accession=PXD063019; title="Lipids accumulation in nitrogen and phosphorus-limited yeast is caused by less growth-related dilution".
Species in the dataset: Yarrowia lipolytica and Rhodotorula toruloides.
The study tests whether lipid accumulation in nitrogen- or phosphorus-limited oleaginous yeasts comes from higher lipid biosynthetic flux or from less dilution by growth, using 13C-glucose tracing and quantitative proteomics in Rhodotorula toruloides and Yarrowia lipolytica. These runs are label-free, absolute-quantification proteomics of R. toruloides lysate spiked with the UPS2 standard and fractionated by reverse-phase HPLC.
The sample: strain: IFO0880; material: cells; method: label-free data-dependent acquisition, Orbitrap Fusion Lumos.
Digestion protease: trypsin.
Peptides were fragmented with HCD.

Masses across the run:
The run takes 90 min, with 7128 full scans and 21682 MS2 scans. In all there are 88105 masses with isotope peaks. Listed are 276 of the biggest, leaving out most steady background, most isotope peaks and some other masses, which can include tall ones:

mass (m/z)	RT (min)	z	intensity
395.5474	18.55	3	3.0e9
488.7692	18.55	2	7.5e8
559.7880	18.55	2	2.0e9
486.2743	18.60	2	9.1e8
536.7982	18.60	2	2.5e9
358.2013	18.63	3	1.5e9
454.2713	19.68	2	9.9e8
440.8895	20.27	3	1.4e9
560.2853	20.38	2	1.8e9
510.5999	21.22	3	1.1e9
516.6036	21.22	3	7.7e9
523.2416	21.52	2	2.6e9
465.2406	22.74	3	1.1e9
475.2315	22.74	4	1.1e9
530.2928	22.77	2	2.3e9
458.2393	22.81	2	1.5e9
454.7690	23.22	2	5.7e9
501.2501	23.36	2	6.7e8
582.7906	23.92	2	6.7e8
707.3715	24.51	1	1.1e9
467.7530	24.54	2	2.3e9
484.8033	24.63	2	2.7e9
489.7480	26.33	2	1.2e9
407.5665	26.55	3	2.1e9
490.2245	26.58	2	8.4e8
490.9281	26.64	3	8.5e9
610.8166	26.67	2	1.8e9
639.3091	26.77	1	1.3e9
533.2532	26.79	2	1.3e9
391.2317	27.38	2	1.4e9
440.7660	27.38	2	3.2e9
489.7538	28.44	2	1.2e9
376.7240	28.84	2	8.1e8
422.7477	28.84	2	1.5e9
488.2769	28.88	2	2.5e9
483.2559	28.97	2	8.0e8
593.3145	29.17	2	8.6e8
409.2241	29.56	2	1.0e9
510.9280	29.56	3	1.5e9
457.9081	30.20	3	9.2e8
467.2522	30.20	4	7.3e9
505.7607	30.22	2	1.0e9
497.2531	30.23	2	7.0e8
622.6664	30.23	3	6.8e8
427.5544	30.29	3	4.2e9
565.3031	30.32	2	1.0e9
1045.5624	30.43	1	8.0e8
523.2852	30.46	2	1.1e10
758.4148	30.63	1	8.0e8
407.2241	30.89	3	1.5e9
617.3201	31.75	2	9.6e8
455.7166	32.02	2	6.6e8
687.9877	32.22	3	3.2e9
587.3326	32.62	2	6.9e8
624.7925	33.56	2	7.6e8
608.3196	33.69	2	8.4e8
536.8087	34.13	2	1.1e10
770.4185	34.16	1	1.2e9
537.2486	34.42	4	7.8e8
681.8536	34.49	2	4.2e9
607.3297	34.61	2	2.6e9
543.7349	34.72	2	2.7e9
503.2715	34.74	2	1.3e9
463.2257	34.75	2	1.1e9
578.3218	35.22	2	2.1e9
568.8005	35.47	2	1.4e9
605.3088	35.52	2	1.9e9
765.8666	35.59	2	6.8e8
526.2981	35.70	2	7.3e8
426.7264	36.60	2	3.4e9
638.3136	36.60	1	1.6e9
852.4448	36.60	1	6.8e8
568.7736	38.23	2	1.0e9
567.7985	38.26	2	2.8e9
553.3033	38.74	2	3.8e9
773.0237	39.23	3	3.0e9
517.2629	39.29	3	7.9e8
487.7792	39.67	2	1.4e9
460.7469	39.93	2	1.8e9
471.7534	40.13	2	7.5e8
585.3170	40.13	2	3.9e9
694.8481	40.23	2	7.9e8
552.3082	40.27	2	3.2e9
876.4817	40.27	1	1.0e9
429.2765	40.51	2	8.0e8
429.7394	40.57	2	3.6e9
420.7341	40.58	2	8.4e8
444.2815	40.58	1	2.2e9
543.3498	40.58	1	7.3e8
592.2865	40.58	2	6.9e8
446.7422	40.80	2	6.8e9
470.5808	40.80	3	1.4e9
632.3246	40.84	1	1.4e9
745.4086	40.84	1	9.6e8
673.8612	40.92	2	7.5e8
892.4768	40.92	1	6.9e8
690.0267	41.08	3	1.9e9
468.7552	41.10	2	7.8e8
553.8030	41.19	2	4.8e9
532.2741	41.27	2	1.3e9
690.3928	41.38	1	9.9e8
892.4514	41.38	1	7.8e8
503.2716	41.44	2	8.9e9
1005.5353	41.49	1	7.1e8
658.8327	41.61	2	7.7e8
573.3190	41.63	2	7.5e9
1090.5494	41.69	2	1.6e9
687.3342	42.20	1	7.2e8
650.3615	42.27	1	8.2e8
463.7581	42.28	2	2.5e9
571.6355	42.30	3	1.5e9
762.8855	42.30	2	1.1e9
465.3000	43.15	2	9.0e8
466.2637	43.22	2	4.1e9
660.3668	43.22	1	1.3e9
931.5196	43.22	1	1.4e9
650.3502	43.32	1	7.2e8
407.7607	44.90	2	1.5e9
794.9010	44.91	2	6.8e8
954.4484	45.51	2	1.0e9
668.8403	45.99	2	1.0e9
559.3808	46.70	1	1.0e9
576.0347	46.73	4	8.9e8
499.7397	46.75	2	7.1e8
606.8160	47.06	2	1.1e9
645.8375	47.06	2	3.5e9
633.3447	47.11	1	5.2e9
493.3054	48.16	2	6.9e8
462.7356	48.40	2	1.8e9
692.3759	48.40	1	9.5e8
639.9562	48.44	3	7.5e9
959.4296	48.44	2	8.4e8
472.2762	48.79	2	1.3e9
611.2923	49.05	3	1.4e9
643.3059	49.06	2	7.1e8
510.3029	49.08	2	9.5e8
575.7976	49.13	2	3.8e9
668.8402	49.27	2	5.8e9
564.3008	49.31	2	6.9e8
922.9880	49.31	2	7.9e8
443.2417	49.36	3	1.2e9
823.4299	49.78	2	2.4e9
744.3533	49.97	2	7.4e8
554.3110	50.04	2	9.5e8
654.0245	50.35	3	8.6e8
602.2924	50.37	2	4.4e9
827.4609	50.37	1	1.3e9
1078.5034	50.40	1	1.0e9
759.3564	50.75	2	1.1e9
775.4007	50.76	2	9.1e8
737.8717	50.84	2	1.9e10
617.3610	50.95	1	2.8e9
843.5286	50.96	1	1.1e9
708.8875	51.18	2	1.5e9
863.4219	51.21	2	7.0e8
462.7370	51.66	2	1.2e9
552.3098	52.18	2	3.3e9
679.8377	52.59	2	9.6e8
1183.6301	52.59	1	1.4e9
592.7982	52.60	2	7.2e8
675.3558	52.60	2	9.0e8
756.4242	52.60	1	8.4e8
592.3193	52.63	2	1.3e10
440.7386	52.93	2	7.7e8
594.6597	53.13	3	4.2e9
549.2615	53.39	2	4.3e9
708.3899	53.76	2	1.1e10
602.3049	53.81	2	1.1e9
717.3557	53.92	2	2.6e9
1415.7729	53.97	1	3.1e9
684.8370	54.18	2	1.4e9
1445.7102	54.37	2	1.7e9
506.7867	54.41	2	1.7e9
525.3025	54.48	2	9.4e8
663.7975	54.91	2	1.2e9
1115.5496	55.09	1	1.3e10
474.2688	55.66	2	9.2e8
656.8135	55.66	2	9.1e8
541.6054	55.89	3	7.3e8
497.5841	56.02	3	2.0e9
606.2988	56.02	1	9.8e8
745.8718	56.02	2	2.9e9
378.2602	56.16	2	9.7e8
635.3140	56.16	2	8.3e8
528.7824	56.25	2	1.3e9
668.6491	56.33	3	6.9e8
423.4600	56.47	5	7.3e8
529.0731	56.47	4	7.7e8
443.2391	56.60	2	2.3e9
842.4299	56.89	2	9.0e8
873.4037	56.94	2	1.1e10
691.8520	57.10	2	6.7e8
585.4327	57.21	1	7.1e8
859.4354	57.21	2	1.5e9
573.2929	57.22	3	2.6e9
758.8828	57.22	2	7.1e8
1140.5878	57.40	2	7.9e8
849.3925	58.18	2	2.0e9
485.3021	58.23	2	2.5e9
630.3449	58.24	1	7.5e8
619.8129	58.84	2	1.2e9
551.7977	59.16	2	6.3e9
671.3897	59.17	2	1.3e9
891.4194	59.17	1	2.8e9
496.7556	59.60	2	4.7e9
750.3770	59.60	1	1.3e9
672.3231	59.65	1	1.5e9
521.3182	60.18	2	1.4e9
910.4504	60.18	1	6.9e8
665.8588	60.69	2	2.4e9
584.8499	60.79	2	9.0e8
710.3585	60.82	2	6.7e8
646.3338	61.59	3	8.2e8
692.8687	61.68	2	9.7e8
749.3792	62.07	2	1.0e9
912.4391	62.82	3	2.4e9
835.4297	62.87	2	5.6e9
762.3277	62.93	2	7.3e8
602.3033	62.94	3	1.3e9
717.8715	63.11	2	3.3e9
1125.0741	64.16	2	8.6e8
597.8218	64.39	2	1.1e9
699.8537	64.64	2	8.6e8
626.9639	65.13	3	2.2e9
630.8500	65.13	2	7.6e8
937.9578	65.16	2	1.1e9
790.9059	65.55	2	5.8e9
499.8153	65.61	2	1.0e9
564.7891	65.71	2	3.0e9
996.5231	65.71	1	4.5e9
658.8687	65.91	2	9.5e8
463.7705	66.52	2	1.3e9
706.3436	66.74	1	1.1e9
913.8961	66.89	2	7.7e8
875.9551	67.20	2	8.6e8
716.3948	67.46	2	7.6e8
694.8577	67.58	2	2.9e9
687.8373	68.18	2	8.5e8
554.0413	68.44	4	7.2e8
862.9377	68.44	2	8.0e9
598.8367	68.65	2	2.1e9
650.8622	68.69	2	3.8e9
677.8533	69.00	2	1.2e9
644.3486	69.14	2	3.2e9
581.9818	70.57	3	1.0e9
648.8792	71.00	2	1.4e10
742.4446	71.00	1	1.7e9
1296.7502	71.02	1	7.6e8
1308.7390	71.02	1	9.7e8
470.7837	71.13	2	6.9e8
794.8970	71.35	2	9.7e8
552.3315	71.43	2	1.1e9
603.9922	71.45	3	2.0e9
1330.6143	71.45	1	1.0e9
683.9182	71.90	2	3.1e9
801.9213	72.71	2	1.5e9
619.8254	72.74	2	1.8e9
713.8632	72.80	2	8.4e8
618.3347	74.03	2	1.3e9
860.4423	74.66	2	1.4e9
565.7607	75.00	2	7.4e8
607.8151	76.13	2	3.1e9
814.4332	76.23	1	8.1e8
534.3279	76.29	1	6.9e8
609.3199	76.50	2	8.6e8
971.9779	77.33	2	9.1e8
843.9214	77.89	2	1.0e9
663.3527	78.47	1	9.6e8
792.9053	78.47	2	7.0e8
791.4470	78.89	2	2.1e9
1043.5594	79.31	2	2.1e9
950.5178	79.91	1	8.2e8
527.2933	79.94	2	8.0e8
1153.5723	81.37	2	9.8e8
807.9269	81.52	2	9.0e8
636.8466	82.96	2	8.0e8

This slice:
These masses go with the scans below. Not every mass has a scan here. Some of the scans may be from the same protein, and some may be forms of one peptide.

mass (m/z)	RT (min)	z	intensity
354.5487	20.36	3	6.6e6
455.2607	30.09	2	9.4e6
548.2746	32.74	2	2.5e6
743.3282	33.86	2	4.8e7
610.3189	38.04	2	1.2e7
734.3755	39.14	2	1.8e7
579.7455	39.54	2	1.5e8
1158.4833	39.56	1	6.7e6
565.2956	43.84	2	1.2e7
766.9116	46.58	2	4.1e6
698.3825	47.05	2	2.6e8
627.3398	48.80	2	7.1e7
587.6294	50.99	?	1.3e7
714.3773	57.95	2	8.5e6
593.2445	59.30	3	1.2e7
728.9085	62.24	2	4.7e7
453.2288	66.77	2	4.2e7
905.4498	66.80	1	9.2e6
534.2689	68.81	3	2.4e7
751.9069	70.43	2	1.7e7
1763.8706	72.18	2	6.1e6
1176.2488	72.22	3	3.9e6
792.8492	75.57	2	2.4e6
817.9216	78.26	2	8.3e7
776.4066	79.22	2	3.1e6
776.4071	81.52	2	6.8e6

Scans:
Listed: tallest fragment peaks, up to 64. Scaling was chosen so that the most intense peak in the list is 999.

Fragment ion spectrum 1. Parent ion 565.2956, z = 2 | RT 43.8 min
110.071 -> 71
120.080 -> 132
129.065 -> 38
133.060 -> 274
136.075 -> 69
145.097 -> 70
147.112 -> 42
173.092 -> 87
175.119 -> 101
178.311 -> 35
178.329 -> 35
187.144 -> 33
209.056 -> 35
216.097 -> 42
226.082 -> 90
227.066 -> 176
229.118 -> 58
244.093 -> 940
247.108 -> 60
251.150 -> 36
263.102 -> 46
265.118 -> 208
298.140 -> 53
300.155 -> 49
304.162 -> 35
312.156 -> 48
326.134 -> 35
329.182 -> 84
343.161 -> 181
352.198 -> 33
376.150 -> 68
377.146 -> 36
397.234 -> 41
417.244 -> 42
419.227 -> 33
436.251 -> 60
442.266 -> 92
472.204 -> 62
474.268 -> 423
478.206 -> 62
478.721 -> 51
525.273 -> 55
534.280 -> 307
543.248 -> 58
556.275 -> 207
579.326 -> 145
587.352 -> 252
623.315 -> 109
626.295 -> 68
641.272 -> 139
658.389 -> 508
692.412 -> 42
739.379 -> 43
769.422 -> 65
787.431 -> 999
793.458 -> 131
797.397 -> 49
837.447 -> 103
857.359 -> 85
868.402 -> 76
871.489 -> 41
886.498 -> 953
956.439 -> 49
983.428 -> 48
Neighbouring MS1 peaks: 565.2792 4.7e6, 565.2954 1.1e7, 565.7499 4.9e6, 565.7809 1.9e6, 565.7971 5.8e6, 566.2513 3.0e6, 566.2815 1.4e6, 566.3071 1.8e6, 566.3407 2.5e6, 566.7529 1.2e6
Annotation: y1 +R (175.119), y2 +E (304.162), y3 +I (417.244), y4 +G (474.268), y5 +I (587.352), y6 +A (658.389), y7 +E (787.431), y8 +V (886.498), b2 +DQ (244.093), b3 +V (343.161), b4 +E (472.204), y7-H2O (769.422), b2-H2O (226.082), b2-NH3 (227.066), b3-NH3 (326.134), a2 (216.097), VE internal (229.118), VEA internal (300.155)
Rank 1: DQVEAIGIER
Conf.: firm

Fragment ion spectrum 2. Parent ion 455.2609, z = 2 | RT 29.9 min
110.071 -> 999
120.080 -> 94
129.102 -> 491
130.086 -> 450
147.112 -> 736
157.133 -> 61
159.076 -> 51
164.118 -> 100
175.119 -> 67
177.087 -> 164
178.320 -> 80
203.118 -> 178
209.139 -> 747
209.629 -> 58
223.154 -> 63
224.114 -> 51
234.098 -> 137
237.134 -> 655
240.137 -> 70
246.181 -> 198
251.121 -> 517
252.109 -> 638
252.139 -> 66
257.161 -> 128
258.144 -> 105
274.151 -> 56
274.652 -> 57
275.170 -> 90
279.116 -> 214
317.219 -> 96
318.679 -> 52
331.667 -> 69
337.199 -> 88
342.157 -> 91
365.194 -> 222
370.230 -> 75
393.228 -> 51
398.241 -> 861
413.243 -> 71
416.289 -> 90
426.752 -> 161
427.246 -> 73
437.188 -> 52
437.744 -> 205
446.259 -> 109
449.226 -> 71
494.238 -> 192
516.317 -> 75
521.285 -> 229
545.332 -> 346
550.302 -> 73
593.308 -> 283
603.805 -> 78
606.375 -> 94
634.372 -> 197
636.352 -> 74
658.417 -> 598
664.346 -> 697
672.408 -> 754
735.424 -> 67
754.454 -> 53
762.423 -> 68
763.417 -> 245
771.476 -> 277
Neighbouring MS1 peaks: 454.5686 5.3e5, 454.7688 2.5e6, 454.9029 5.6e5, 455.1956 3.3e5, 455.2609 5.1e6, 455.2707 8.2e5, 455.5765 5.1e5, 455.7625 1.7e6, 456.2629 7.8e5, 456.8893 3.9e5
Annotation: y1 +K (147.112), y4 +DAI (446.259), y5 +V (545.332), y6 +I (658.417), b2 +HN (252.109), b3 +I (365.194), b7 (763.417), y1-H2O (129.102), y1-NH3 (130.086), y7-H2O (754.454), b2-H2O (234.098), a2 (224.114), a3 (337.199), imm. H (110.071)
Rank 1: HNIVDAIK
Conf.: tentative
Looks chimeric with: HVGVGALQK [z=2] - b2 (237.134), y2 (275.170), b4 (393.228), y5 (516.317), b6 (521.285), b7 (634.372), y7 (672.408), b8 (762.423), y8 (771.476)

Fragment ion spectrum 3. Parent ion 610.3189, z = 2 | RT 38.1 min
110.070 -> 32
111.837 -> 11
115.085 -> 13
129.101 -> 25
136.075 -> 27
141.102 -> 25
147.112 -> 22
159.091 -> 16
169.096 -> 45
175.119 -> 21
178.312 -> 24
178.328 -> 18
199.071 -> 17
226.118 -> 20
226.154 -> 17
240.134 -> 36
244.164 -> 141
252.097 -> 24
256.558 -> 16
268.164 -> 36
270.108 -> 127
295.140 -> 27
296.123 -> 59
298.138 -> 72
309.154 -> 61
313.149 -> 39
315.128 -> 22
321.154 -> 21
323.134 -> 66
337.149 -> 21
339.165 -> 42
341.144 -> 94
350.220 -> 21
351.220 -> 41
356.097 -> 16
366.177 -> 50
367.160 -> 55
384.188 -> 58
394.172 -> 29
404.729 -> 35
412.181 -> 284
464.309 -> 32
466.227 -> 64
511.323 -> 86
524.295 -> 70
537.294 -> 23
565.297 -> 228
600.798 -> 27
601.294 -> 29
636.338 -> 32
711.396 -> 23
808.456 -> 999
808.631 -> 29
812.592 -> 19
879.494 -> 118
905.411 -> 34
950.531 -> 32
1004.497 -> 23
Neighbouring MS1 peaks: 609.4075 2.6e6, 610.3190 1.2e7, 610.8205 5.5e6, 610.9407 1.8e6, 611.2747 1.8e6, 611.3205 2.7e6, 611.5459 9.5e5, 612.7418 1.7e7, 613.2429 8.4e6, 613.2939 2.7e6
Annotation: y1 +K (147.112), y2 +P (244.164), y5 +PAV (511.323), y7 +AE (711.396), y8 +P (808.456), y8++ (404.729), y9 +A (879.494), y10 +A (950.531), y11++ +P (524.295), b3 +DGP (270.108), b4 +A (341.144), b5 +A (412.181), y1-H2O (129.101), y2-H2O (226.154), b3-H2O (252.097), b4-H2O (323.134), b5-H2O (394.172), a4 (313.149), a5 (384.188), PA-CO internal (141.102), PA internal (169.096), GPA internal (226.118), PAA internal (240.134), PAV internal (268.164), PAE internal (298.138), PAEPA internal (466.227), PAEPAV internal (565.297)
Rank 1: DGPAAPAEPAVPK
Conf.: firm

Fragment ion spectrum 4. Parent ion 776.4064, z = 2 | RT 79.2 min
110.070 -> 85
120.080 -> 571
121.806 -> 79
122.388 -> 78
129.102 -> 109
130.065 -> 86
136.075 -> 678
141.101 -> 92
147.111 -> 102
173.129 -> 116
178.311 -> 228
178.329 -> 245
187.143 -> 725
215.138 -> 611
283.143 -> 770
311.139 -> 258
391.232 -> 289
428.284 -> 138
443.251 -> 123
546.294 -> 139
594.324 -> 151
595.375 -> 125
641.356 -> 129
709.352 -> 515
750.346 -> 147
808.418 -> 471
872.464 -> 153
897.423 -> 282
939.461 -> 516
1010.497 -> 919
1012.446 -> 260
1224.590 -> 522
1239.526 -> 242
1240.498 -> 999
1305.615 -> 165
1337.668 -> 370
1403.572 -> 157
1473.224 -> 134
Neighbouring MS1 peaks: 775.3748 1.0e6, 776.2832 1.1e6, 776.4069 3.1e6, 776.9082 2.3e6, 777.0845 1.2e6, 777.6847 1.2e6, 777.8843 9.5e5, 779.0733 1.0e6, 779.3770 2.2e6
Annotation: y1 +K (147.111), y5 (594.324), y6 +D (709.352), y7 +V (808.418), y8 +M (939.461), y9 +A (1010.497), y11 +DV (1224.590), y12 +L (1337.668), b2 +TL (215.138), b4 +LD (443.251), y1-H2O (129.102), a2 (187.143), imm. Y (136.075)
Rank 1: TLLDVAMVDGNYLK
Conf.: firm

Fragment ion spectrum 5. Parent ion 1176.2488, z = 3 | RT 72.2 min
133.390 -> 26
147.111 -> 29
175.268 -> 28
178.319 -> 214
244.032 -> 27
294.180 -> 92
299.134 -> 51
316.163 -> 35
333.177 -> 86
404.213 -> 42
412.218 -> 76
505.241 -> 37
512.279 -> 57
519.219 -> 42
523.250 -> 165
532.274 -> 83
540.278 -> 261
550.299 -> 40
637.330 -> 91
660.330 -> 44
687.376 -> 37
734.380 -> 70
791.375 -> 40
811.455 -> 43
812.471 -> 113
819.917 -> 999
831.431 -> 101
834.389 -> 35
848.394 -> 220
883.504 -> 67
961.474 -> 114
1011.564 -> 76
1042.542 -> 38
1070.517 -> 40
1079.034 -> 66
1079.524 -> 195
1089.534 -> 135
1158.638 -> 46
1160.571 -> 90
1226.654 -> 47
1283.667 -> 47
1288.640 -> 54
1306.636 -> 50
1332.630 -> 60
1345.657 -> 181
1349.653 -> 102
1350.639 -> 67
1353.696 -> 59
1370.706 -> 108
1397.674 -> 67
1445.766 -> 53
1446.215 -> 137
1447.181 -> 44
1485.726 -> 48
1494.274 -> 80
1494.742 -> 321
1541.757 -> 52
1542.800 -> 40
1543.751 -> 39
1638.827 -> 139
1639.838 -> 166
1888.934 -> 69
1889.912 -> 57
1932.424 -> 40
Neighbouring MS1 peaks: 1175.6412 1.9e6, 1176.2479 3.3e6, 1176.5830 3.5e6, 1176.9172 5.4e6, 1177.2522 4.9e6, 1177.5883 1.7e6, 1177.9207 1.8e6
Annotation: y1 +K (147.111), y3 +GE (333.177), y4 +A (404.213), y6 +GA (532.274), y7 +Q (660.330), y8 +M (791.375), y9 +G (848.394), y10 +L (961.474), y12 +GA (1089.534), y13 +A (1160.571), y15 +GA (1288.640), y16 +G (1345.657), y18 +PV (1541.757), y19 +P (1638.827), y19++ (819.917), y25++ (1079.034), b6 (540.278), b7 +P (637.330), b8 +P (734.380), b9 +P (831.431), b11 +PN (1042.542), b13 +LA (1226.654), b14 +G (1283.667), b15 +S (1370.706), b21 (1888.934), y25-NH3++ (1070.517), y34-NH3++ (1485.726), b6-NH3 (523.250), b15-NH3 (1353.696), a6 (512.279), PPV internal (294.180), PSN internal (299.134), PSNL internal (412.218), PGGYGS internal (519.219), PPNLAG internal (550.299), y19 13C (1639.838)
Rank 1: GAPSNLPPPPNLAGSPGGYGSPPVGGAAGALGMQGAAGEK
Conf.: firm

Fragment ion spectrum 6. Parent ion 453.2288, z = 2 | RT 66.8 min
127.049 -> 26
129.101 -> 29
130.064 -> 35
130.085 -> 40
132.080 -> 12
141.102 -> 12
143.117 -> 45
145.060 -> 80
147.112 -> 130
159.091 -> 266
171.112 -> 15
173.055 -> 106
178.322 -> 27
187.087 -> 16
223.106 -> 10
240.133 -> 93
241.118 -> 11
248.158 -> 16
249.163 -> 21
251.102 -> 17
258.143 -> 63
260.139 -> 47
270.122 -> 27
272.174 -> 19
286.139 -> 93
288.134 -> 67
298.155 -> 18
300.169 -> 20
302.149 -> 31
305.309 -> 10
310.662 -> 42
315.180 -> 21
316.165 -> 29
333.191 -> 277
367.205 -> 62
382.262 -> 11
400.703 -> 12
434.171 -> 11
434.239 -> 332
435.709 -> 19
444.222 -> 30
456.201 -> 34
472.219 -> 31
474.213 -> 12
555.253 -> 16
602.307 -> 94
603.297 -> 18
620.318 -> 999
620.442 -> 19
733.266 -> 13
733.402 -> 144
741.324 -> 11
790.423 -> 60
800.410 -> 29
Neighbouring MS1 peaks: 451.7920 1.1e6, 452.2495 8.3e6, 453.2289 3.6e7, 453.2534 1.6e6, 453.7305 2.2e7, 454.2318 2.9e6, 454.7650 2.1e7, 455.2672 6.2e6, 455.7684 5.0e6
Annotation: y1 +K (147.112), y2 +W (333.191), y3 +T (434.239), y4 +W (620.318), y4++ (310.662), y5 +L (733.402), y5++ (367.205), y6 +G (790.423), b2 +DG (173.055), b3 +L (286.139), b4 +W (472.219), y1-H2O (129.101), y1-NH3 (130.085), y2-H2O (315.180), y2-NH3 (316.165), y4-H2O (602.307), y4-NH3 (603.297), y4-NH3++ (302.149), b5-H2O (555.253), a2 (145.060), a3 (258.143), precursor-H2O++ (444.222), GL-CO internal (143.117), GL internal (171.112), WT-CO internal (260.139), WT-H2O internal (270.122), LW-CO internal (272.174), WT internal (288.134), LW internal (300.169), WTW-H2O internal (456.201), WTW internal (474.213), imm. W (159.091)
Rank 1: DGLWTWK
Conf.: good

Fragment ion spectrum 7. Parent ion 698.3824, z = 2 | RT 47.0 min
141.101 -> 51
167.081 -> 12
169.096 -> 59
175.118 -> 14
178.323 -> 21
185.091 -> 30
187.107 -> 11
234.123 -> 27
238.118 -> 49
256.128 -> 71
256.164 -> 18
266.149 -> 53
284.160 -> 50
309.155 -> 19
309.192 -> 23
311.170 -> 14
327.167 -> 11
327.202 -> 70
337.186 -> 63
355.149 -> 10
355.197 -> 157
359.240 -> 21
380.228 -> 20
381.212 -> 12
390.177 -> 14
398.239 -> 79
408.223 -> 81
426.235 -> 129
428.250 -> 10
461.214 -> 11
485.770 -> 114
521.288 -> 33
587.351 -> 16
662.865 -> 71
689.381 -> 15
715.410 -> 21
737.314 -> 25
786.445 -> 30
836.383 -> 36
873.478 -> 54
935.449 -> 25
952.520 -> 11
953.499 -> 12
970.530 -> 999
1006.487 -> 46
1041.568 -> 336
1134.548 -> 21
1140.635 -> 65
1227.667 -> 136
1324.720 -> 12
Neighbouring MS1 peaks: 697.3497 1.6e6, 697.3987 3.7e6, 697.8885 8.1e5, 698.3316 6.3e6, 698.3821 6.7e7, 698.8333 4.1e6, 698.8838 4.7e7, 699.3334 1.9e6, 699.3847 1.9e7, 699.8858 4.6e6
Annotation: y1 +R (175.118), y3 +AL (359.240), y5 +VE (587.351), y6 +Q (715.410), y7 +A (786.445), y8 +S (873.478), y9 +P (970.530), y9++ (485.770), y10 +A (1041.568), y10++ (521.288), y11 +V (1140.635), y12 +S (1227.667), y13 +P (1324.720), y13++ (662.865), b2 +AP (169.096), b3 +S (256.128), b4 +V (355.197), b5 +A (426.235), y9-H2O (952.520), y9-NH3 (953.499), b3-H2O (238.118), b4-H2O (337.186), b5-H2O (408.223), a2 (141.101), a4 (327.202), a5 (398.239), precursor-H2O++ (689.381), PS-H2O internal (167.081), PS internal (185.091), SV internal (187.107), PSV-H2O internal (266.149), PSV internal (284.160), APSA internal (327.167)
Rank 1: APSVAPSAQVEALR
Conf.: firm

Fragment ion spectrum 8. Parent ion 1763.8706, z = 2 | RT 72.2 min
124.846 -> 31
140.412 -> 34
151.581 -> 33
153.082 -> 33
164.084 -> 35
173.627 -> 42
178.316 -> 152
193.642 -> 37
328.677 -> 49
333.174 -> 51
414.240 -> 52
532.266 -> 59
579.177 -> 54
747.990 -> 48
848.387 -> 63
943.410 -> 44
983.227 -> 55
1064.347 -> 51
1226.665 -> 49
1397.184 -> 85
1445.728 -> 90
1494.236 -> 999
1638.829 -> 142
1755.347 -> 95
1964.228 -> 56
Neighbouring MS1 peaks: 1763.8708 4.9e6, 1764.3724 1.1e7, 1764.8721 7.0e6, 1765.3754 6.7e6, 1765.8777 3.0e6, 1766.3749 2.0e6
The same neutral mass as scan 5, at another charge and at about the same time. The peaks in common include scan 5's b13, y3, y6, y9 and y19.
Annotation: y3 +GEK (333.174), y6 +GAA (532.266), y9 +GMQ (848.387), y19 (1638.829), y32++ (1397.184), y33++ +P (1445.728), y34++ +P (1494.236), b13 (1226.665), precursor-NH3++ (1755.347)
Rank 1: GAPSNLPPPPNLAGSPGGYGSPPVGGAAGALGMQGAAGEK
Conf.: tentative

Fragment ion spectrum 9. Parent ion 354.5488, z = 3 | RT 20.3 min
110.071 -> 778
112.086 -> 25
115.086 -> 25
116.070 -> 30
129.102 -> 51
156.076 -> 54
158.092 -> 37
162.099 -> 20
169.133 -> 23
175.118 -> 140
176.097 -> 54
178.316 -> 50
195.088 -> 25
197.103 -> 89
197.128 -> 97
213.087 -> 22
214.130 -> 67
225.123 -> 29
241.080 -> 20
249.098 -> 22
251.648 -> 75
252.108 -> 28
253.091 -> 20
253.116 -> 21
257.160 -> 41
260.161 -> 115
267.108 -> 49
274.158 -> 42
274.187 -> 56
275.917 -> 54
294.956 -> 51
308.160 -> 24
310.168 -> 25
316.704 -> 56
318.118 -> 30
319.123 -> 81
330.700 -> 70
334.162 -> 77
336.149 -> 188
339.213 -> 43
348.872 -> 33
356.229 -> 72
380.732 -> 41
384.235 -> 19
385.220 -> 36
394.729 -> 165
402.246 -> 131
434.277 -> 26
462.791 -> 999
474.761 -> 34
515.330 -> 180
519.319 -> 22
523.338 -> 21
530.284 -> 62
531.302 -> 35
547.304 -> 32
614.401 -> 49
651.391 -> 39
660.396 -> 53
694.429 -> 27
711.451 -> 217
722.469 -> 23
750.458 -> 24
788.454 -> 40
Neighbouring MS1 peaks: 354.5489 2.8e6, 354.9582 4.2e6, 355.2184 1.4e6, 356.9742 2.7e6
Annotation: y1 +R (175.118), y2 +V (274.187), y3 +Q (402.246), y4 +L (515.330), y5 +V (614.401), y6 +P (711.451), y6++ (356.229), y7++ +R (434.277), y8++ +G (462.791), b2 +HG (195.088), b3++ +R (176.097), b5 +PV (547.304), b5++ (274.158), b6 +L (660.396), b6++ (330.700), b7 +Q (788.454), b7++ (394.729), y1-NH3 (158.092), y2-NH3 (257.160), y3-H2O (384.235), y3-NH3 (385.220), y6-NH3 (694.429), b3-NH3 (334.162), b5-NH3 (530.284), precursor-NH3+++ (348.872), PV-CO internal (169.133), PV internal (197.128), GR internal (214.130), imm. H (110.071), imm. R-NH3 (112.086)
Rank 1: HGRPVLQVR
Conf.: firm

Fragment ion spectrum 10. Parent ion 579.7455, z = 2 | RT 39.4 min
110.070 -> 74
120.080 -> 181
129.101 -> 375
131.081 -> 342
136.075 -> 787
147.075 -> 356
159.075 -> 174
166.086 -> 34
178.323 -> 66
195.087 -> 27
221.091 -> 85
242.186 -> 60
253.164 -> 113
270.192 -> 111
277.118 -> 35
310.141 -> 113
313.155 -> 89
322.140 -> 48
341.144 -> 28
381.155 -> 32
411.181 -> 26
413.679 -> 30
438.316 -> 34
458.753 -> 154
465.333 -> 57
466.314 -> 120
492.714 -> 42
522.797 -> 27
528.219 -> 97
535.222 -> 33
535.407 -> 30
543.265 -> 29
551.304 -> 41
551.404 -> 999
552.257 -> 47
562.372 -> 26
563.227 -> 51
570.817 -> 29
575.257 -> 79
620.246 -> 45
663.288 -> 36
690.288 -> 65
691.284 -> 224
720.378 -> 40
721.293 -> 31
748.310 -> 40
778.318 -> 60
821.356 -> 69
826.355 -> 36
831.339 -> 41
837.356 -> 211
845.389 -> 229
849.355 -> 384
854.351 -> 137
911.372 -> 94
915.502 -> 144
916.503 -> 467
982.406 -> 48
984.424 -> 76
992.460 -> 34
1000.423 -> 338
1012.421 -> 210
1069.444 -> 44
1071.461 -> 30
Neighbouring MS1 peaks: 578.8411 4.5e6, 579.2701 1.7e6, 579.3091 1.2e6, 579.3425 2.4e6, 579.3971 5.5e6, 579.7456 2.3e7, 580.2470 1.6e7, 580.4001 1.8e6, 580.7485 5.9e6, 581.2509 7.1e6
Annotation: y2 +GA (147.075), y3 +Y (310.141), y6 +HGA (575.257), y7 +D (690.288), y8 +F (837.356), y9 +Y (1000.423), y10 +A (1071.461), b2 +SA (159.075), b3 +Y (322.140), b6 +FDH (721.293), b7 +G (778.318), b8 +A (849.355), b9 +Y (1012.421), b10 +G (1069.444), b10++ (535.222), y9-H2O (982.406), b8-H2O (831.339), a2 (131.081), a8 (821.356), a9 (984.424), HG internal (195.087), YG internal (221.091), DHGA internal (381.155), YFDH internal (563.227), imm. H (110.070), imm. F (120.080), imm. Y (136.075)
Rank 1: SAYFDHGAYGA
Conf.: firm

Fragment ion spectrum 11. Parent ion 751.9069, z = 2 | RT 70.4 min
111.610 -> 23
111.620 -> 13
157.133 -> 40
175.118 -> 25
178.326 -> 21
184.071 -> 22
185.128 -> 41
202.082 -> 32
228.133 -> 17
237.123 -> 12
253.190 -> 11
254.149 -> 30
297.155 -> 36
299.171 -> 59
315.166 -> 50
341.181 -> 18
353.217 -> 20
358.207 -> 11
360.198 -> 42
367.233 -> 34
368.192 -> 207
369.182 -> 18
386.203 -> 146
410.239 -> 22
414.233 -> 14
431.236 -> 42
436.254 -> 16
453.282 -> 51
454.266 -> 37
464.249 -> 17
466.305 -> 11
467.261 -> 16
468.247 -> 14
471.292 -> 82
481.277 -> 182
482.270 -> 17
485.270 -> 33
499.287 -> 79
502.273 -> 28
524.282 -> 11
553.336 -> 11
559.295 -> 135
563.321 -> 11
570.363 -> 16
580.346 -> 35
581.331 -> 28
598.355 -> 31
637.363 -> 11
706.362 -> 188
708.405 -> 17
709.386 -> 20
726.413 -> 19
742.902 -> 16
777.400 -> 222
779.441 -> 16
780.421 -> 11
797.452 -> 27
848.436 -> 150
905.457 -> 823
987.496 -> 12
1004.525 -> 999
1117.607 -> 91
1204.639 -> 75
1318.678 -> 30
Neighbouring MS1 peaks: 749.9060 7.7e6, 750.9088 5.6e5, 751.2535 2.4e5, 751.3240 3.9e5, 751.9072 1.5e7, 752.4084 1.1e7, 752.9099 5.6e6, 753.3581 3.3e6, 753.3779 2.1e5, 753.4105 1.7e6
Annotation: y1 +R (175.118), y3 +GQ (360.198), y4 +A (431.236), y5 +A (502.273), y6 +G (559.295), y7 +F (706.362), y8 +A (777.400), y9 +A (848.436), y10 +G (905.457), y11 +V (1004.525), y12 +I (1117.607), y13 +S (1204.639), y14 +N (1318.678), b2 +AL (185.128), b3 +N (299.171), b4 +S (386.203), b5 +I (499.287), b6 +V (598.355), b8 +GA (726.413), b9 +A (797.452), y11-NH3 (987.496), b4-H2O (368.192), b5-H2O (481.277), b6-H2O (580.346), b6-NH3 (581.331), b7-H2O (637.363), b8-H2O (708.405), b8-NH3 (709.386), b9-H2O (779.441), b9-NH3 (780.421), a2 (157.133), a4 (358.207), a5 (471.292), a6 (570.363), precursor-H2O++ (742.902), NS-H2O internal (184.071), NS internal (202.082), LN internal (228.133), LNS-H2O internal (297.155), LNS internal (315.166), NSIV internal (414.233)
Rank 1: ALNSIVGAAFGAAGQR
Conf.: firm

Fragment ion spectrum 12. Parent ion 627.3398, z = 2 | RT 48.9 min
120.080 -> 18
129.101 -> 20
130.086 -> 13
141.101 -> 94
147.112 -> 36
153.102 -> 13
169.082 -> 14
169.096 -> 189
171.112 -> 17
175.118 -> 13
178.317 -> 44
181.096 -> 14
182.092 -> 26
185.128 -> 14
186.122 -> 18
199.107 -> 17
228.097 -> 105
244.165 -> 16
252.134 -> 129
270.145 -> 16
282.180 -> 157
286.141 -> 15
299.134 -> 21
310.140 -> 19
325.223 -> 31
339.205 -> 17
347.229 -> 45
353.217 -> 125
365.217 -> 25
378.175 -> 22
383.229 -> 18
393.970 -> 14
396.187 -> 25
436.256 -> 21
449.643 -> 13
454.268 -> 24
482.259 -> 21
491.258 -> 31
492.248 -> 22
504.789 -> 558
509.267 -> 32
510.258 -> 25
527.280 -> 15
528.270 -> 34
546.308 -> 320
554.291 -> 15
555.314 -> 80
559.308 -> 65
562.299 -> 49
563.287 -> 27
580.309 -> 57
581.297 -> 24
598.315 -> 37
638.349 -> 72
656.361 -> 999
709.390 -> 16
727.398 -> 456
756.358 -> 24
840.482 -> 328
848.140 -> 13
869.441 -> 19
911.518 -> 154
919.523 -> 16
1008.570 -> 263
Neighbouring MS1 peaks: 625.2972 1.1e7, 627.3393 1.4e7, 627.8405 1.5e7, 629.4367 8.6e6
Annotation: y1 +K (147.112), y3 +SL (347.229), y5 +PD (559.308), y6 +P (656.361), y7 +A (727.398), y8 +L (840.482), y9 +A (911.518), y10 +P (1008.570), y10++ (504.789), y11++ +T (555.314), b6 (527.280), b7 +A (598.315), y1-H2O (129.101), y1-NH3 (130.086), y6-H2O (638.349), y7-H2O (709.390), y11-H2O++ (546.308), b3-H2O (228.097), b5-H2O (396.187), b6-H2O (509.267), b7-H2O (580.309), PA-CO internal (141.101), PA internal (169.096), TP-CO internal (171.112), TP-H2O internal (181.096), AL internal (185.128), TP internal (199.107), TPA-H2O internal (252.134), TPA internal (270.145), PAL internal (282.180), STP internal (286.141), PPD internal (310.140), PALA internal (353.217), TPAL internal (383.229), PPDSL internal (510.258)
Rank 1: GSTPALAPPDSLK
Conf.: firm

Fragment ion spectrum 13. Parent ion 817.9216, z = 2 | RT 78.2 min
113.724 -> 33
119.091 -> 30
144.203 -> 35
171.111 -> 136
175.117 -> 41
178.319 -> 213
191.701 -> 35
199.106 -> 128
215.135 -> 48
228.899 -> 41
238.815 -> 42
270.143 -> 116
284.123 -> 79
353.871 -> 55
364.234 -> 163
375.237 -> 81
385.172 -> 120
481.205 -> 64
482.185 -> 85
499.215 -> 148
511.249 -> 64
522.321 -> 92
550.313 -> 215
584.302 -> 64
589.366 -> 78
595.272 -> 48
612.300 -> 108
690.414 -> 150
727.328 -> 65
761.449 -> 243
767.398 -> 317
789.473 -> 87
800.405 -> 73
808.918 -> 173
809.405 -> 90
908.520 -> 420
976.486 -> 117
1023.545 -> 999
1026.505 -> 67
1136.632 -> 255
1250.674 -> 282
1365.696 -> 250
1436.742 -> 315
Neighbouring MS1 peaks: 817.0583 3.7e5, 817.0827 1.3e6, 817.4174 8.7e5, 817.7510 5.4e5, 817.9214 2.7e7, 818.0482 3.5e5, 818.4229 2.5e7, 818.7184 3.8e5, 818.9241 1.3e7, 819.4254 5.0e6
Annotation: y1 +R (175.117), y3 +LS (375.237), y5 +TI (589.366), y6 +T (690.414), y7 +A (761.449), y8 +F (908.520), y9 +D (1023.545), y10 +I (1136.632), y11 +N (1250.674), y12 +D (1365.696), y13 +A (1436.742), y14++ +P (767.398), b2 +TP (199.106), b3 +A (270.143), b4 +D (385.172), b5 +N (499.215), b6 +I (612.300), b7 +D (727.328), b5-H2O (481.205), b5-NH3 (482.185), b6-NH3 (595.272), a2 (171.111), a6 (584.302), precursor-H2O++ (808.918), precursor-NH3++ (809.405), PAD internal (284.123), PADNI internal (511.249)
Rank 1: TPADNIDFATTILSR
Conf.: firm

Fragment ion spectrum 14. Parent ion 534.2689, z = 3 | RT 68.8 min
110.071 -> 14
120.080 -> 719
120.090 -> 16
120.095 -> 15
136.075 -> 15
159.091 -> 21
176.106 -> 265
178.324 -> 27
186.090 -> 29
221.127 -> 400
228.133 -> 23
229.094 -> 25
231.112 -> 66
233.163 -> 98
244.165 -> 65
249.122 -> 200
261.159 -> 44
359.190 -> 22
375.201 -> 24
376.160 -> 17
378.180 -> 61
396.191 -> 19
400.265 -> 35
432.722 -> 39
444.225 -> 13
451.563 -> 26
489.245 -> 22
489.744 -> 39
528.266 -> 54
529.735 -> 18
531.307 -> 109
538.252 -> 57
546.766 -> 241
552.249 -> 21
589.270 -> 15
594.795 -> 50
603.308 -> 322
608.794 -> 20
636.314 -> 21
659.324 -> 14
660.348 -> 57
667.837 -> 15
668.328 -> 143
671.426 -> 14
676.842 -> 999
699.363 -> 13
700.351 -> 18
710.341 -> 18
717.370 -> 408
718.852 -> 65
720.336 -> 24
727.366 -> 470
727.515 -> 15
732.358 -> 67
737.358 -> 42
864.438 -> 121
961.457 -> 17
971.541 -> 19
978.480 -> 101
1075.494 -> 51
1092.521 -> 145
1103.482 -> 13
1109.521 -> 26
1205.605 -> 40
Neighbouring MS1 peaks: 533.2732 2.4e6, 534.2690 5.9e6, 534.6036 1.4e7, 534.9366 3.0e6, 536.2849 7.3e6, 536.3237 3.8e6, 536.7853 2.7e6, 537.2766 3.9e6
Annotation: y2 +PK (244.165), y3 +R (400.265), y4 +M (531.307), y5 +E (660.348), y6 +G (717.370), y6++ (359.190), y7 +F (864.438), y7++ (432.722), y8 +N (978.480), y8++ (489.744), y9 +N (1092.521), y9++ (546.766), y10 +L (1205.605), y10++ (603.308), y11++ +F (676.842), y11+++ (451.563), y12++ +T (727.366), b2 +FT (249.122), b3 +F (396.191), b6 +LNN (737.358), y6-H2O (699.363), y8-NH3 (961.457), y9-NH3 (1075.494), y9-NH3++ (538.252), y10-NH3++ (594.795), y11-H2O++ (667.837), y11-NH3++ (668.328), b2-H2O (231.112), b3-H2O (378.180), b6-NH3 (720.336), a2 (221.127), precursor-H2O+++ (528.266), LN internal (228.133), NN internal (229.094), FL-CO internal (233.163), FL internal (261.159), FLN internal (375.201), NNF internal (376.160), FLNN internal (489.245), imm. F (120.080)
Rank 1: FTFLNNFGEMRPK
Conf.: firm

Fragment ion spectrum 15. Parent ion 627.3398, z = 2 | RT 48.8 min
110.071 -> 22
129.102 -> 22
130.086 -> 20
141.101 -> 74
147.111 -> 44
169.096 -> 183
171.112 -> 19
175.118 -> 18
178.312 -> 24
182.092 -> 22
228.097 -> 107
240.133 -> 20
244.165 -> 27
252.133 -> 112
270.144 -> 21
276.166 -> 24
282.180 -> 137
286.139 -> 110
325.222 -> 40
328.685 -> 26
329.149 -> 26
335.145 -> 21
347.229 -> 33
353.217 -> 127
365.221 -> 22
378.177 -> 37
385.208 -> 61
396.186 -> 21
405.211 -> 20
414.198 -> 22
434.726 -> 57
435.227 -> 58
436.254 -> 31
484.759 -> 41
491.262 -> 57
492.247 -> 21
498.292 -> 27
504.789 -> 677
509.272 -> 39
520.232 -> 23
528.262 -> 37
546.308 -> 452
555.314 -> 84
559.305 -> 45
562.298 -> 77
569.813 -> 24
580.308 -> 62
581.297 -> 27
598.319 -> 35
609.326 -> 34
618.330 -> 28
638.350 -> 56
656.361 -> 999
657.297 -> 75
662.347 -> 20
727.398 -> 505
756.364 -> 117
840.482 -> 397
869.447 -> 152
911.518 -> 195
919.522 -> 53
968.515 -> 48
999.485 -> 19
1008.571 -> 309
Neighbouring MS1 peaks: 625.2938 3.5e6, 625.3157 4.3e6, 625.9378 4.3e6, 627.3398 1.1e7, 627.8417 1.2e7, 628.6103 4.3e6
The same precursor as scan 12 and at about the same time. The peaks in common include scan 12's y5, y6, y7, y8, y9, y10, y10++ and y11++.
Annotation: y1 +K (147.111), y3 +SL (347.229), y5 +PD (559.305), y6 +P (656.361), y6++ (328.685), y7 +A (727.398), y8 +L (840.482), y9 +A (911.518), y10 +P (1008.571), y10++ (504.789), y11++ +T (555.314), b5 (414.198), b7 +LA (598.319), y1-H2O (129.102), y1-NH3 (130.086), y6-H2O (638.350), y11-H2O++ (546.308), b3-H2O (228.097), b5-H2O (396.186), b6-H2O (509.272), b7-H2O (580.308), precursor-H2O++ (618.330), PA-CO internal (141.101), PA internal (169.096), TPA-H2O internal (252.133), TPA internal (270.144), PAL internal (282.180), STP internal (286.139), PALA internal (353.217)
Rank 1: GSTPALAPPDSLK
Conf.: firm

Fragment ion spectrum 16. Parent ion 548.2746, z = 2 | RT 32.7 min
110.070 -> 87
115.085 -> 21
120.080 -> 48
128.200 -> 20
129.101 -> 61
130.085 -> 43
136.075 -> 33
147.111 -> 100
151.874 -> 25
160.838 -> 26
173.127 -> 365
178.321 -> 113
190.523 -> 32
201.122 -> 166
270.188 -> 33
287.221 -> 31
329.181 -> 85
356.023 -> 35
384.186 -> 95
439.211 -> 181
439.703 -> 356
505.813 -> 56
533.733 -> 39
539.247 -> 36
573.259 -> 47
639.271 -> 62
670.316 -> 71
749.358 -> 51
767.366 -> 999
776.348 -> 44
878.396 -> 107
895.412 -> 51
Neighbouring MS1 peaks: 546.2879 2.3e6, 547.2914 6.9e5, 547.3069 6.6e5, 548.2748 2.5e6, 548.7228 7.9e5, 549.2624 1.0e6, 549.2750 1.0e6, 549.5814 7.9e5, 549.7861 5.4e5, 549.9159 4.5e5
Annotation: y1 +K (147.111), y5 (573.259), y6 +P (670.316), y7 +P (767.366), y7++ (384.186), y8 +Q (895.412), b2 +SL (201.122), b3 +Q (329.181), y1-H2O (129.101), y1-NH3 (130.085), y7-H2O (749.358), y8-NH3 (878.396), y8-H2O++ (439.211), y8-NH3++ (439.703), a2 (173.127), imm. H (110.070)
Rank 1: SLQPPHSSDK
Conf.: firm

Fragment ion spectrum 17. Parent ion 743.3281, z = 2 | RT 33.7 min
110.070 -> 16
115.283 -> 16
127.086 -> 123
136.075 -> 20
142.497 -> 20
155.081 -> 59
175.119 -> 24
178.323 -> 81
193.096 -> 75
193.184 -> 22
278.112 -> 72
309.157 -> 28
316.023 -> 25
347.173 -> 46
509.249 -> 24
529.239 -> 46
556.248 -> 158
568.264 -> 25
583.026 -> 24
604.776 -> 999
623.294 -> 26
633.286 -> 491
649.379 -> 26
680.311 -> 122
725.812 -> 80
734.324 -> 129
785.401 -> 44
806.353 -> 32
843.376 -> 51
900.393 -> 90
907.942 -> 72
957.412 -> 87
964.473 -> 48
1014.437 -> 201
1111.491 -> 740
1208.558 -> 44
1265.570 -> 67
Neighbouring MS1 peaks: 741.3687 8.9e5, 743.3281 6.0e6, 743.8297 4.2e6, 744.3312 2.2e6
Annotation: y1 +R (175.119), y5 (509.249), y7 +GG (623.294), y8 +G (680.311), y9 +Y (843.376), y10 +G (900.393), y11 +G (957.412), y12 +G (1014.437), y13 +P (1111.491), y13++ (556.248), y14 +P (1208.558), y14++ (604.776), y15 +G (1265.570), y15++ (633.286), b3 +GYG (278.112), b6 +PPG (529.239), b9 +GGY (806.353), a2 (193.096), precursor-H2O++ (734.324), GP-CO internal (127.086), GP internal (155.081), GPPG internal (309.157), imm. Y (136.075)
Rank 1: GYGPPGGGYGGGGGYGR
Conf.: firm

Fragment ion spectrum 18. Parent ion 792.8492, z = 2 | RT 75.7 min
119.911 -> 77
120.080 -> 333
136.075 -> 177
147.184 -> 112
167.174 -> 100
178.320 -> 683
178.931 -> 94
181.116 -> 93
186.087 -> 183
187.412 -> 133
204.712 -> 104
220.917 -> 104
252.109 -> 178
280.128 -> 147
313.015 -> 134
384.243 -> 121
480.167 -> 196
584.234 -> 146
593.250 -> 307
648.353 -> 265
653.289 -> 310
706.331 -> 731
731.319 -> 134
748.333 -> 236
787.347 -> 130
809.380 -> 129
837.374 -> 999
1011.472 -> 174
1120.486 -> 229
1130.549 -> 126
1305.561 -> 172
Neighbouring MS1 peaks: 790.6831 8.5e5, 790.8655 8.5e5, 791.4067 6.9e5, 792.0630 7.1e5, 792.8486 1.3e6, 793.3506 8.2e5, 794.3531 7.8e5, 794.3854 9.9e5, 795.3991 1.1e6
Annotation: y2 +NF (280.128), y7 (748.333), b2 +NH (252.109), b3 +C[Nethylmaleimide] (480.167), b4 +I (593.250), b5 +L (706.331), b6 +M (837.374), b9 +PDA (1120.486), b11 +NA (1305.561), b11++ (653.289), a6 (809.380), AN internal (186.087), imm. F (120.080)
Rank 1: NHC[Nethylmaleimide]ILMPDANANF
Conf.: firm

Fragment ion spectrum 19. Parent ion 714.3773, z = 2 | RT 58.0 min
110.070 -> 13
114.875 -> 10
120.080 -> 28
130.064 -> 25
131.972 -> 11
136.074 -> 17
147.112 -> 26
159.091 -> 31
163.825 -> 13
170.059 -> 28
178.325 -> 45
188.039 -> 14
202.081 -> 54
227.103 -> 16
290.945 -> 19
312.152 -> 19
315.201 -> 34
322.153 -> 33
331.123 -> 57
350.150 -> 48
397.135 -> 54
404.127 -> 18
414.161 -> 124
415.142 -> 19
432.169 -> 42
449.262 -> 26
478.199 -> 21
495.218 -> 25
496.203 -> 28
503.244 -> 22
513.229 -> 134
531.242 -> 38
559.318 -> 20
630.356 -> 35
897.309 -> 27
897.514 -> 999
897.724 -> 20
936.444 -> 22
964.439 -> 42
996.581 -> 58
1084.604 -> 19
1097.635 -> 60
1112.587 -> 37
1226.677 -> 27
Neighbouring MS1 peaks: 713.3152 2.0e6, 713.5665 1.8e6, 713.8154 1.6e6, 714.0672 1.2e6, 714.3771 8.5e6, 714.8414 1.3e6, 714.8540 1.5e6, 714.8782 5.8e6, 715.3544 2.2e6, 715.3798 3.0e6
Annotation: y5 (559.318), y6 +A (630.356), y9 +PAV (897.514), y9++ (449.262), y10 +V (996.581), y11 +T (1097.635), y12 +E (1226.677), b2 +SN (202.081), b3 +E (331.123), b4 +T (432.169), b5 +V (531.242), b4-H2O (414.161), b4-NH3 (415.142), b5-H2O (513.229), a5 (503.244)
Rank 1: SNETVPAVAALAER
Conf.: good

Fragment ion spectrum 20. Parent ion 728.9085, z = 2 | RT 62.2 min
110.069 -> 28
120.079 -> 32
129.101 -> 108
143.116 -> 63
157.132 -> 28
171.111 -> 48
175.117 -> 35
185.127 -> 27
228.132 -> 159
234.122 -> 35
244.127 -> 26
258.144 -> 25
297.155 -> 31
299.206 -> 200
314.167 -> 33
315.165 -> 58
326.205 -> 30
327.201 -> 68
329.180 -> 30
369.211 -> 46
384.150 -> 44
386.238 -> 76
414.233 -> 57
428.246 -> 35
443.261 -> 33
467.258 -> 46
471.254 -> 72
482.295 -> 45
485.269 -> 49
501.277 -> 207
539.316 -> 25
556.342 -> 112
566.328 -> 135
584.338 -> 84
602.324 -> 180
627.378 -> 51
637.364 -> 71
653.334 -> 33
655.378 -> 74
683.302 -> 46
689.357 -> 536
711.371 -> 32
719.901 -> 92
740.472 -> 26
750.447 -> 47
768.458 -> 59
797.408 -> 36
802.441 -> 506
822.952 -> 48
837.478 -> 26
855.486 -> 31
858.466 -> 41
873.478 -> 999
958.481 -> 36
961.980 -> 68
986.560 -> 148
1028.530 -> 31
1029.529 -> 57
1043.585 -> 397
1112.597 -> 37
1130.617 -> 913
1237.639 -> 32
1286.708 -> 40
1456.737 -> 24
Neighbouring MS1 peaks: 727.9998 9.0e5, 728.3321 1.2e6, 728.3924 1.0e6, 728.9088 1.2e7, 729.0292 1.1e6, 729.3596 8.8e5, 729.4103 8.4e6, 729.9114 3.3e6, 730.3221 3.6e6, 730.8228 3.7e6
Annotation: y1 +R (175.117), y5 (501.277), y6 +T (602.324), y7 +S (689.357), y8 +L (802.441), y9 +A (873.478), y10 +I (986.560), y11 +G (1043.585), y12 +S (1130.617), y14 +GV (1286.708), b2 +GL (171.111), b3 +G (228.132), b4 +V (327.201), b5 +S (414.233), b6 +G (471.254), b7 +I (584.338), b8 +A (655.378), b9 +L (768.458), b10 +S (855.486), y10-NH3++ (485.269), y12-H2O (1112.597), b7-H2O (566.328), b8-H2O (637.364), b9-H2O (750.447), b10-H2O (837.478), a2 (143.116), a4 (299.206), a5 (386.238), a6 (443.261), a7 (556.342), a8 (627.378), precursor-H2O++ (719.901), IA-CO internal (157.132), IA internal (185.127), GVS internal (244.127), SGI internal (258.144), SGIA internal (329.180)
Rank 1: GLGVSGIALSTPAASR
Conf.: firm

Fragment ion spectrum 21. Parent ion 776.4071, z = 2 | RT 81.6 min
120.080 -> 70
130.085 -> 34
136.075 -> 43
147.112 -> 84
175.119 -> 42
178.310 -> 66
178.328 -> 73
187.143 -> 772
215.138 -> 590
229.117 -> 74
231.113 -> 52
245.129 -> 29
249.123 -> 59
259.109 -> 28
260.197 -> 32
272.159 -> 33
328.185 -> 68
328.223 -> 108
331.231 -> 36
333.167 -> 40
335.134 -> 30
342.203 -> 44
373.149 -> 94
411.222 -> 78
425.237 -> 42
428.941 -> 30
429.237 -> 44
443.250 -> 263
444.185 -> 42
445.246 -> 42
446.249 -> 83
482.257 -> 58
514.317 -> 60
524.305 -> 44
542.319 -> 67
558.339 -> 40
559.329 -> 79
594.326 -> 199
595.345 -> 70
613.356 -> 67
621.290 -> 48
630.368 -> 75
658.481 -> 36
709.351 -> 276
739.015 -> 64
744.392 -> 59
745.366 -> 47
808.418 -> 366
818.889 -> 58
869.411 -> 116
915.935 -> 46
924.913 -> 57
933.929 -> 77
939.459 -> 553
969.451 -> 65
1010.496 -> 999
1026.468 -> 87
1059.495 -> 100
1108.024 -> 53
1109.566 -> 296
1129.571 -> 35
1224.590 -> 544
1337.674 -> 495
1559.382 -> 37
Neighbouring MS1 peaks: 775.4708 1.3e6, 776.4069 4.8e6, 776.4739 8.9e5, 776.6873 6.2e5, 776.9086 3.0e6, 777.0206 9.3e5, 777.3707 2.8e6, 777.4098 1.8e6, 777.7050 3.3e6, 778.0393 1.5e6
The same precursor as scan 4, but 2 min later. The peaks in common include scan 4's y1, y5, y6, y7, y8, y9, y11 and y12.
Annotation: y1 +K (147.112), y2 +L (260.197), y5 +GNY (594.326), y6 +D (709.351), y7 +V (808.418), y8 +M (939.459), y9 +A (1010.496), y10 +V (1109.566), y11 +D (1224.590), y12 +L (1337.674), b2 +TL (215.138), b3 +L (328.223), b4 +D (443.250), b5 +V (542.319), b6 +A (613.356), b7 +M (744.392), y1-NH3 (130.085), b4-H2O (425.237), b5-H2O (524.305), b6-H2O (595.345), a2 (187.143), LD internal (229.117), LDV internal (328.185), GNY internal (335.134), LLD internal (342.203), imm. Y (136.075)
Rank 1: TLLDVAMVDGNYLK
Conf.: firm

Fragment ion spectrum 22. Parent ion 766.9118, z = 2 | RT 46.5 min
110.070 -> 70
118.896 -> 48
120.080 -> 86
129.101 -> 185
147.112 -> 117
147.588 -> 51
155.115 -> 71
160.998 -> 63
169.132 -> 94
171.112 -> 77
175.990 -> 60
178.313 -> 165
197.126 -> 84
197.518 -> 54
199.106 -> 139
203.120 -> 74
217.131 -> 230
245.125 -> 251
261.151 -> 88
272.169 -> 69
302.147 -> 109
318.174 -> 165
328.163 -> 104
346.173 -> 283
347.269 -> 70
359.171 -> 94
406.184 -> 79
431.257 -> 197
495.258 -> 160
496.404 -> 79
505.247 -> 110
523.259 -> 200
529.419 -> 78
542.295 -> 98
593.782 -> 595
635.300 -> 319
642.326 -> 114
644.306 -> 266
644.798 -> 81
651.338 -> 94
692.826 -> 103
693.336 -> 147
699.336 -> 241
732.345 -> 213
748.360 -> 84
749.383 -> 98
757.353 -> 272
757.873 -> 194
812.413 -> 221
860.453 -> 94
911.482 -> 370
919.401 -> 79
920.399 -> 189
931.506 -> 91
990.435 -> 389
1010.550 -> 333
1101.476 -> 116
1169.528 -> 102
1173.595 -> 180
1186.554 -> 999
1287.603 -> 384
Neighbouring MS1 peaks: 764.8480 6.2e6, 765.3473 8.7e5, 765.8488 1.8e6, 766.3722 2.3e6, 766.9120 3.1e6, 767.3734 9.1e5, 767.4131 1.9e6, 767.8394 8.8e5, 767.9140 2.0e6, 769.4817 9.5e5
Annotation: -
Rank 1: no reliable match

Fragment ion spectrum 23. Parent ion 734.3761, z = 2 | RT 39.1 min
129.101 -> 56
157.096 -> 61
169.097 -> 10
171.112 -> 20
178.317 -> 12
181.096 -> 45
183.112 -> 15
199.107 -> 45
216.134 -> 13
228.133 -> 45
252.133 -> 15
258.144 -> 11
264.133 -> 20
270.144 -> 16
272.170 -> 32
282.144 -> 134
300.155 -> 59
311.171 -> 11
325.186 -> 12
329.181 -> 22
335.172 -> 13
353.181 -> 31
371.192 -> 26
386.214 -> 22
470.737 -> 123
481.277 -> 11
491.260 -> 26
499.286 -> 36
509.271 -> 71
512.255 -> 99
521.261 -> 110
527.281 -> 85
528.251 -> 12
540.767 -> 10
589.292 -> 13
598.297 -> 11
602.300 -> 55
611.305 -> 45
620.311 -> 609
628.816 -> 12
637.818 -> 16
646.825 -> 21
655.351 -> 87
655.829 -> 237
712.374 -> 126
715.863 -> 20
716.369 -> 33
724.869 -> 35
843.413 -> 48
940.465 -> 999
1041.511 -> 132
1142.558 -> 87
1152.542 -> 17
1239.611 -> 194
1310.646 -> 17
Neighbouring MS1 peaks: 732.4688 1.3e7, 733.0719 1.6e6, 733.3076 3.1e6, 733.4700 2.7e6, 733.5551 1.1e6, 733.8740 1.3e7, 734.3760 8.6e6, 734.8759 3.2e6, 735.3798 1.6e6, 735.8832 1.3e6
Annotation: y2 +PR (272.170), y3 +N (386.214), y6 +PAT (655.351), y7 +G (712.374), y8 +M (843.413), y9 +P (940.465), y9++ (470.737), y10 +T (1041.511), y10++ (521.261), y11 +T (1142.558), y12 +P (1239.611), y12++ (620.311), y13 +A (1310.646), y13++ (655.829), b2 +GV (157.096), b3 +A (228.133), b4 +P (325.186), b6 +TT (527.281), y10-H2O++ (512.255), y12-H2O++ (611.305), y13-H2O++ (646.825), b6-H2O (509.271), a2 (129.101), a6 (499.286), precursor-H2O++ (724.869), AP internal (169.097), VA internal (171.112), PT-H2O internal (181.096), PT internal (199.107), APT-H2O internal (252.133), APT internal (270.144), PTT-H2O internal (282.144), PTT internal (300.155), APTT internal (371.192), PTTPM internal (528.251)
Rank 1: GVAPTTPMGPATNPR selected as M+1
Conf.: firm

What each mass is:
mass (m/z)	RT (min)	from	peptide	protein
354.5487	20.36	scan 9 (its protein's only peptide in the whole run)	HGRPVLQVR	protein-tyrosine-phosphatase (A0A2T0A857) (rests on one peptide)
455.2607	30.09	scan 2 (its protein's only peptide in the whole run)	HNIVDAIK (only a guess)	Cytochrome oxidase c subunit VIb-domain-containing protein (A0A1D8NGX8), if the peptide is right (rests on one peptide)
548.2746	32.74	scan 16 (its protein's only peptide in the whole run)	SLQPPHSSDK	Dolichyl-diphosphooligosaccharide--protein glycosyltransferase subunit 1 (A0A0K3CAT3) (rests on one peptide)
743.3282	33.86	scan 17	GYGPPGGGYGGGGGYGR	RNA-binding protein 25 (A0A2T0AJ86)
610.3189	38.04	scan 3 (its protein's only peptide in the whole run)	DGPAAPAEPAVPK	MED4 (rests on one peptide)
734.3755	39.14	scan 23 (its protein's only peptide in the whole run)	GVAPTTPMGPATNPR selected as M+1	BY PROTMAP: gi|342319478|gb|EGU11426.1| Proteophosphoglycan ppg4 [Rhodotorula glutinis ATCC 204091] (A0A0K3CN67) (rests on one peptide)
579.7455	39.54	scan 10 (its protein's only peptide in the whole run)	SAYFDHGAYGA	Cyclin-dependent kinase 1 (A0A2S9ZVS8) (rests on one peptide)
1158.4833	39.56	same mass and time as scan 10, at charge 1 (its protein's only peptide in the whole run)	SAYFDHGAYGA	Cyclin-dependent kinase 1 (A0A2S9ZVS8) (rests on one peptide)
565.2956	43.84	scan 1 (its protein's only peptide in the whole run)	DQVEAIGIER	RHTO0S02e08306g1_1 (A0A061ANI2) (rests on one peptide)
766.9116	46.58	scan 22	unknown	-
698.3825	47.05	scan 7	APSVAPSAQVEALR	Sec7 guanine nucleotide exchange factor (A0A2T0A0G0)
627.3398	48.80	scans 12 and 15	GSTPALAPPDSLK	Uncharacterized protein (A0A2T0AI56)
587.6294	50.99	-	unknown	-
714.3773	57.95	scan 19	SNETVPAVAALAER	Uncharacterized protein (A0A2T0AI56)
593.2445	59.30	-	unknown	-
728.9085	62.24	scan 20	GLGVSGIALSTPAASR	Sec7 guanine nucleotide exchange factor (A0A2T0A0G0)
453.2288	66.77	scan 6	DGLWTWK	RNA-binding protein 25 (A0A2T0AJ86)
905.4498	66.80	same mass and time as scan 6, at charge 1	DGLWTWK	RNA-binding protein 25 (A0A2T0AJ86)
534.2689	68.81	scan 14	FTFLNNFGEMRPK	Sec7 guanine nucleotide exchange factor (A0A2T0A0G0)
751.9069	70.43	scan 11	ALNSIVGAAFGAAGQR	methylmalonate-semialdehyde dehydrogenase (CoA acylating) (A0A061AL30)
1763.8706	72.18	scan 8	GAPSNLPPPPNLAGSPGGYGSPPVGGAAGALGMQGAAGEK (uncertain)	RNA-binding protein 25 (A0A2T0AJ86), if the peptide is right
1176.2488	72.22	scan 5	GAPSNLPPPPNLAGSPGGYGSPPVGGAAGALGMQGAAGEK	RNA-binding protein 25 (A0A2T0AJ86)
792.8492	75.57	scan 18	NHC[Nethylmaleimide]ILMPDANANF	methylmalonate-semialdehyde dehydrogenase (CoA acylating) (A0A061AL30)
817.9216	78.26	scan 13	TPADNIDFATTILSR	DNA replication licensing factor MCM5 (A0A2T0A1G8)
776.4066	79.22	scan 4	TLLDVAMVDGNYLK	Sec7 guanine nucleotide exchange factor (A0A2T0A0G0)
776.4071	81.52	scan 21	TLLDVAMVDGNYLK	Sec7 guanine nucleotide exchange factor (A0A2T0A0G0)

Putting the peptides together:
- Scans 4, 7, 14, 20 and 21: 4 peptides of Sec7 guanine nucleotide exchange factor (AAT19DRAFT_10321, A0A2T0A0G0). These scans cover residues 130-143, 497-512, 1304-1316 and 1323-1336 of its 2092 residues.
- Scans 5, 6 and 17: 3 peptides of RNA-binding protein 25 (AAT19DRAFT_9120, A0A2T0AJ86). These scans cover residues 5-21, 54-93 and 582-588 of its 675 residues. Scan 8 may belong here too.
- Scans 11 and 18: 2 peptides of methylmalonate-semialdehyde dehydrogenase (CoA acylating) (RHTO0S_03e07954g, A0A061AL30). These scans cover residues 300-328 of its 545 residues.
- Scans 12, 15 and 19: 2 peptides of Uncharacterized protein (AAT19DRAFT_8769, A0A2T0AI56). These scans cover residues 284-297 and 336-348 of its 405 residues.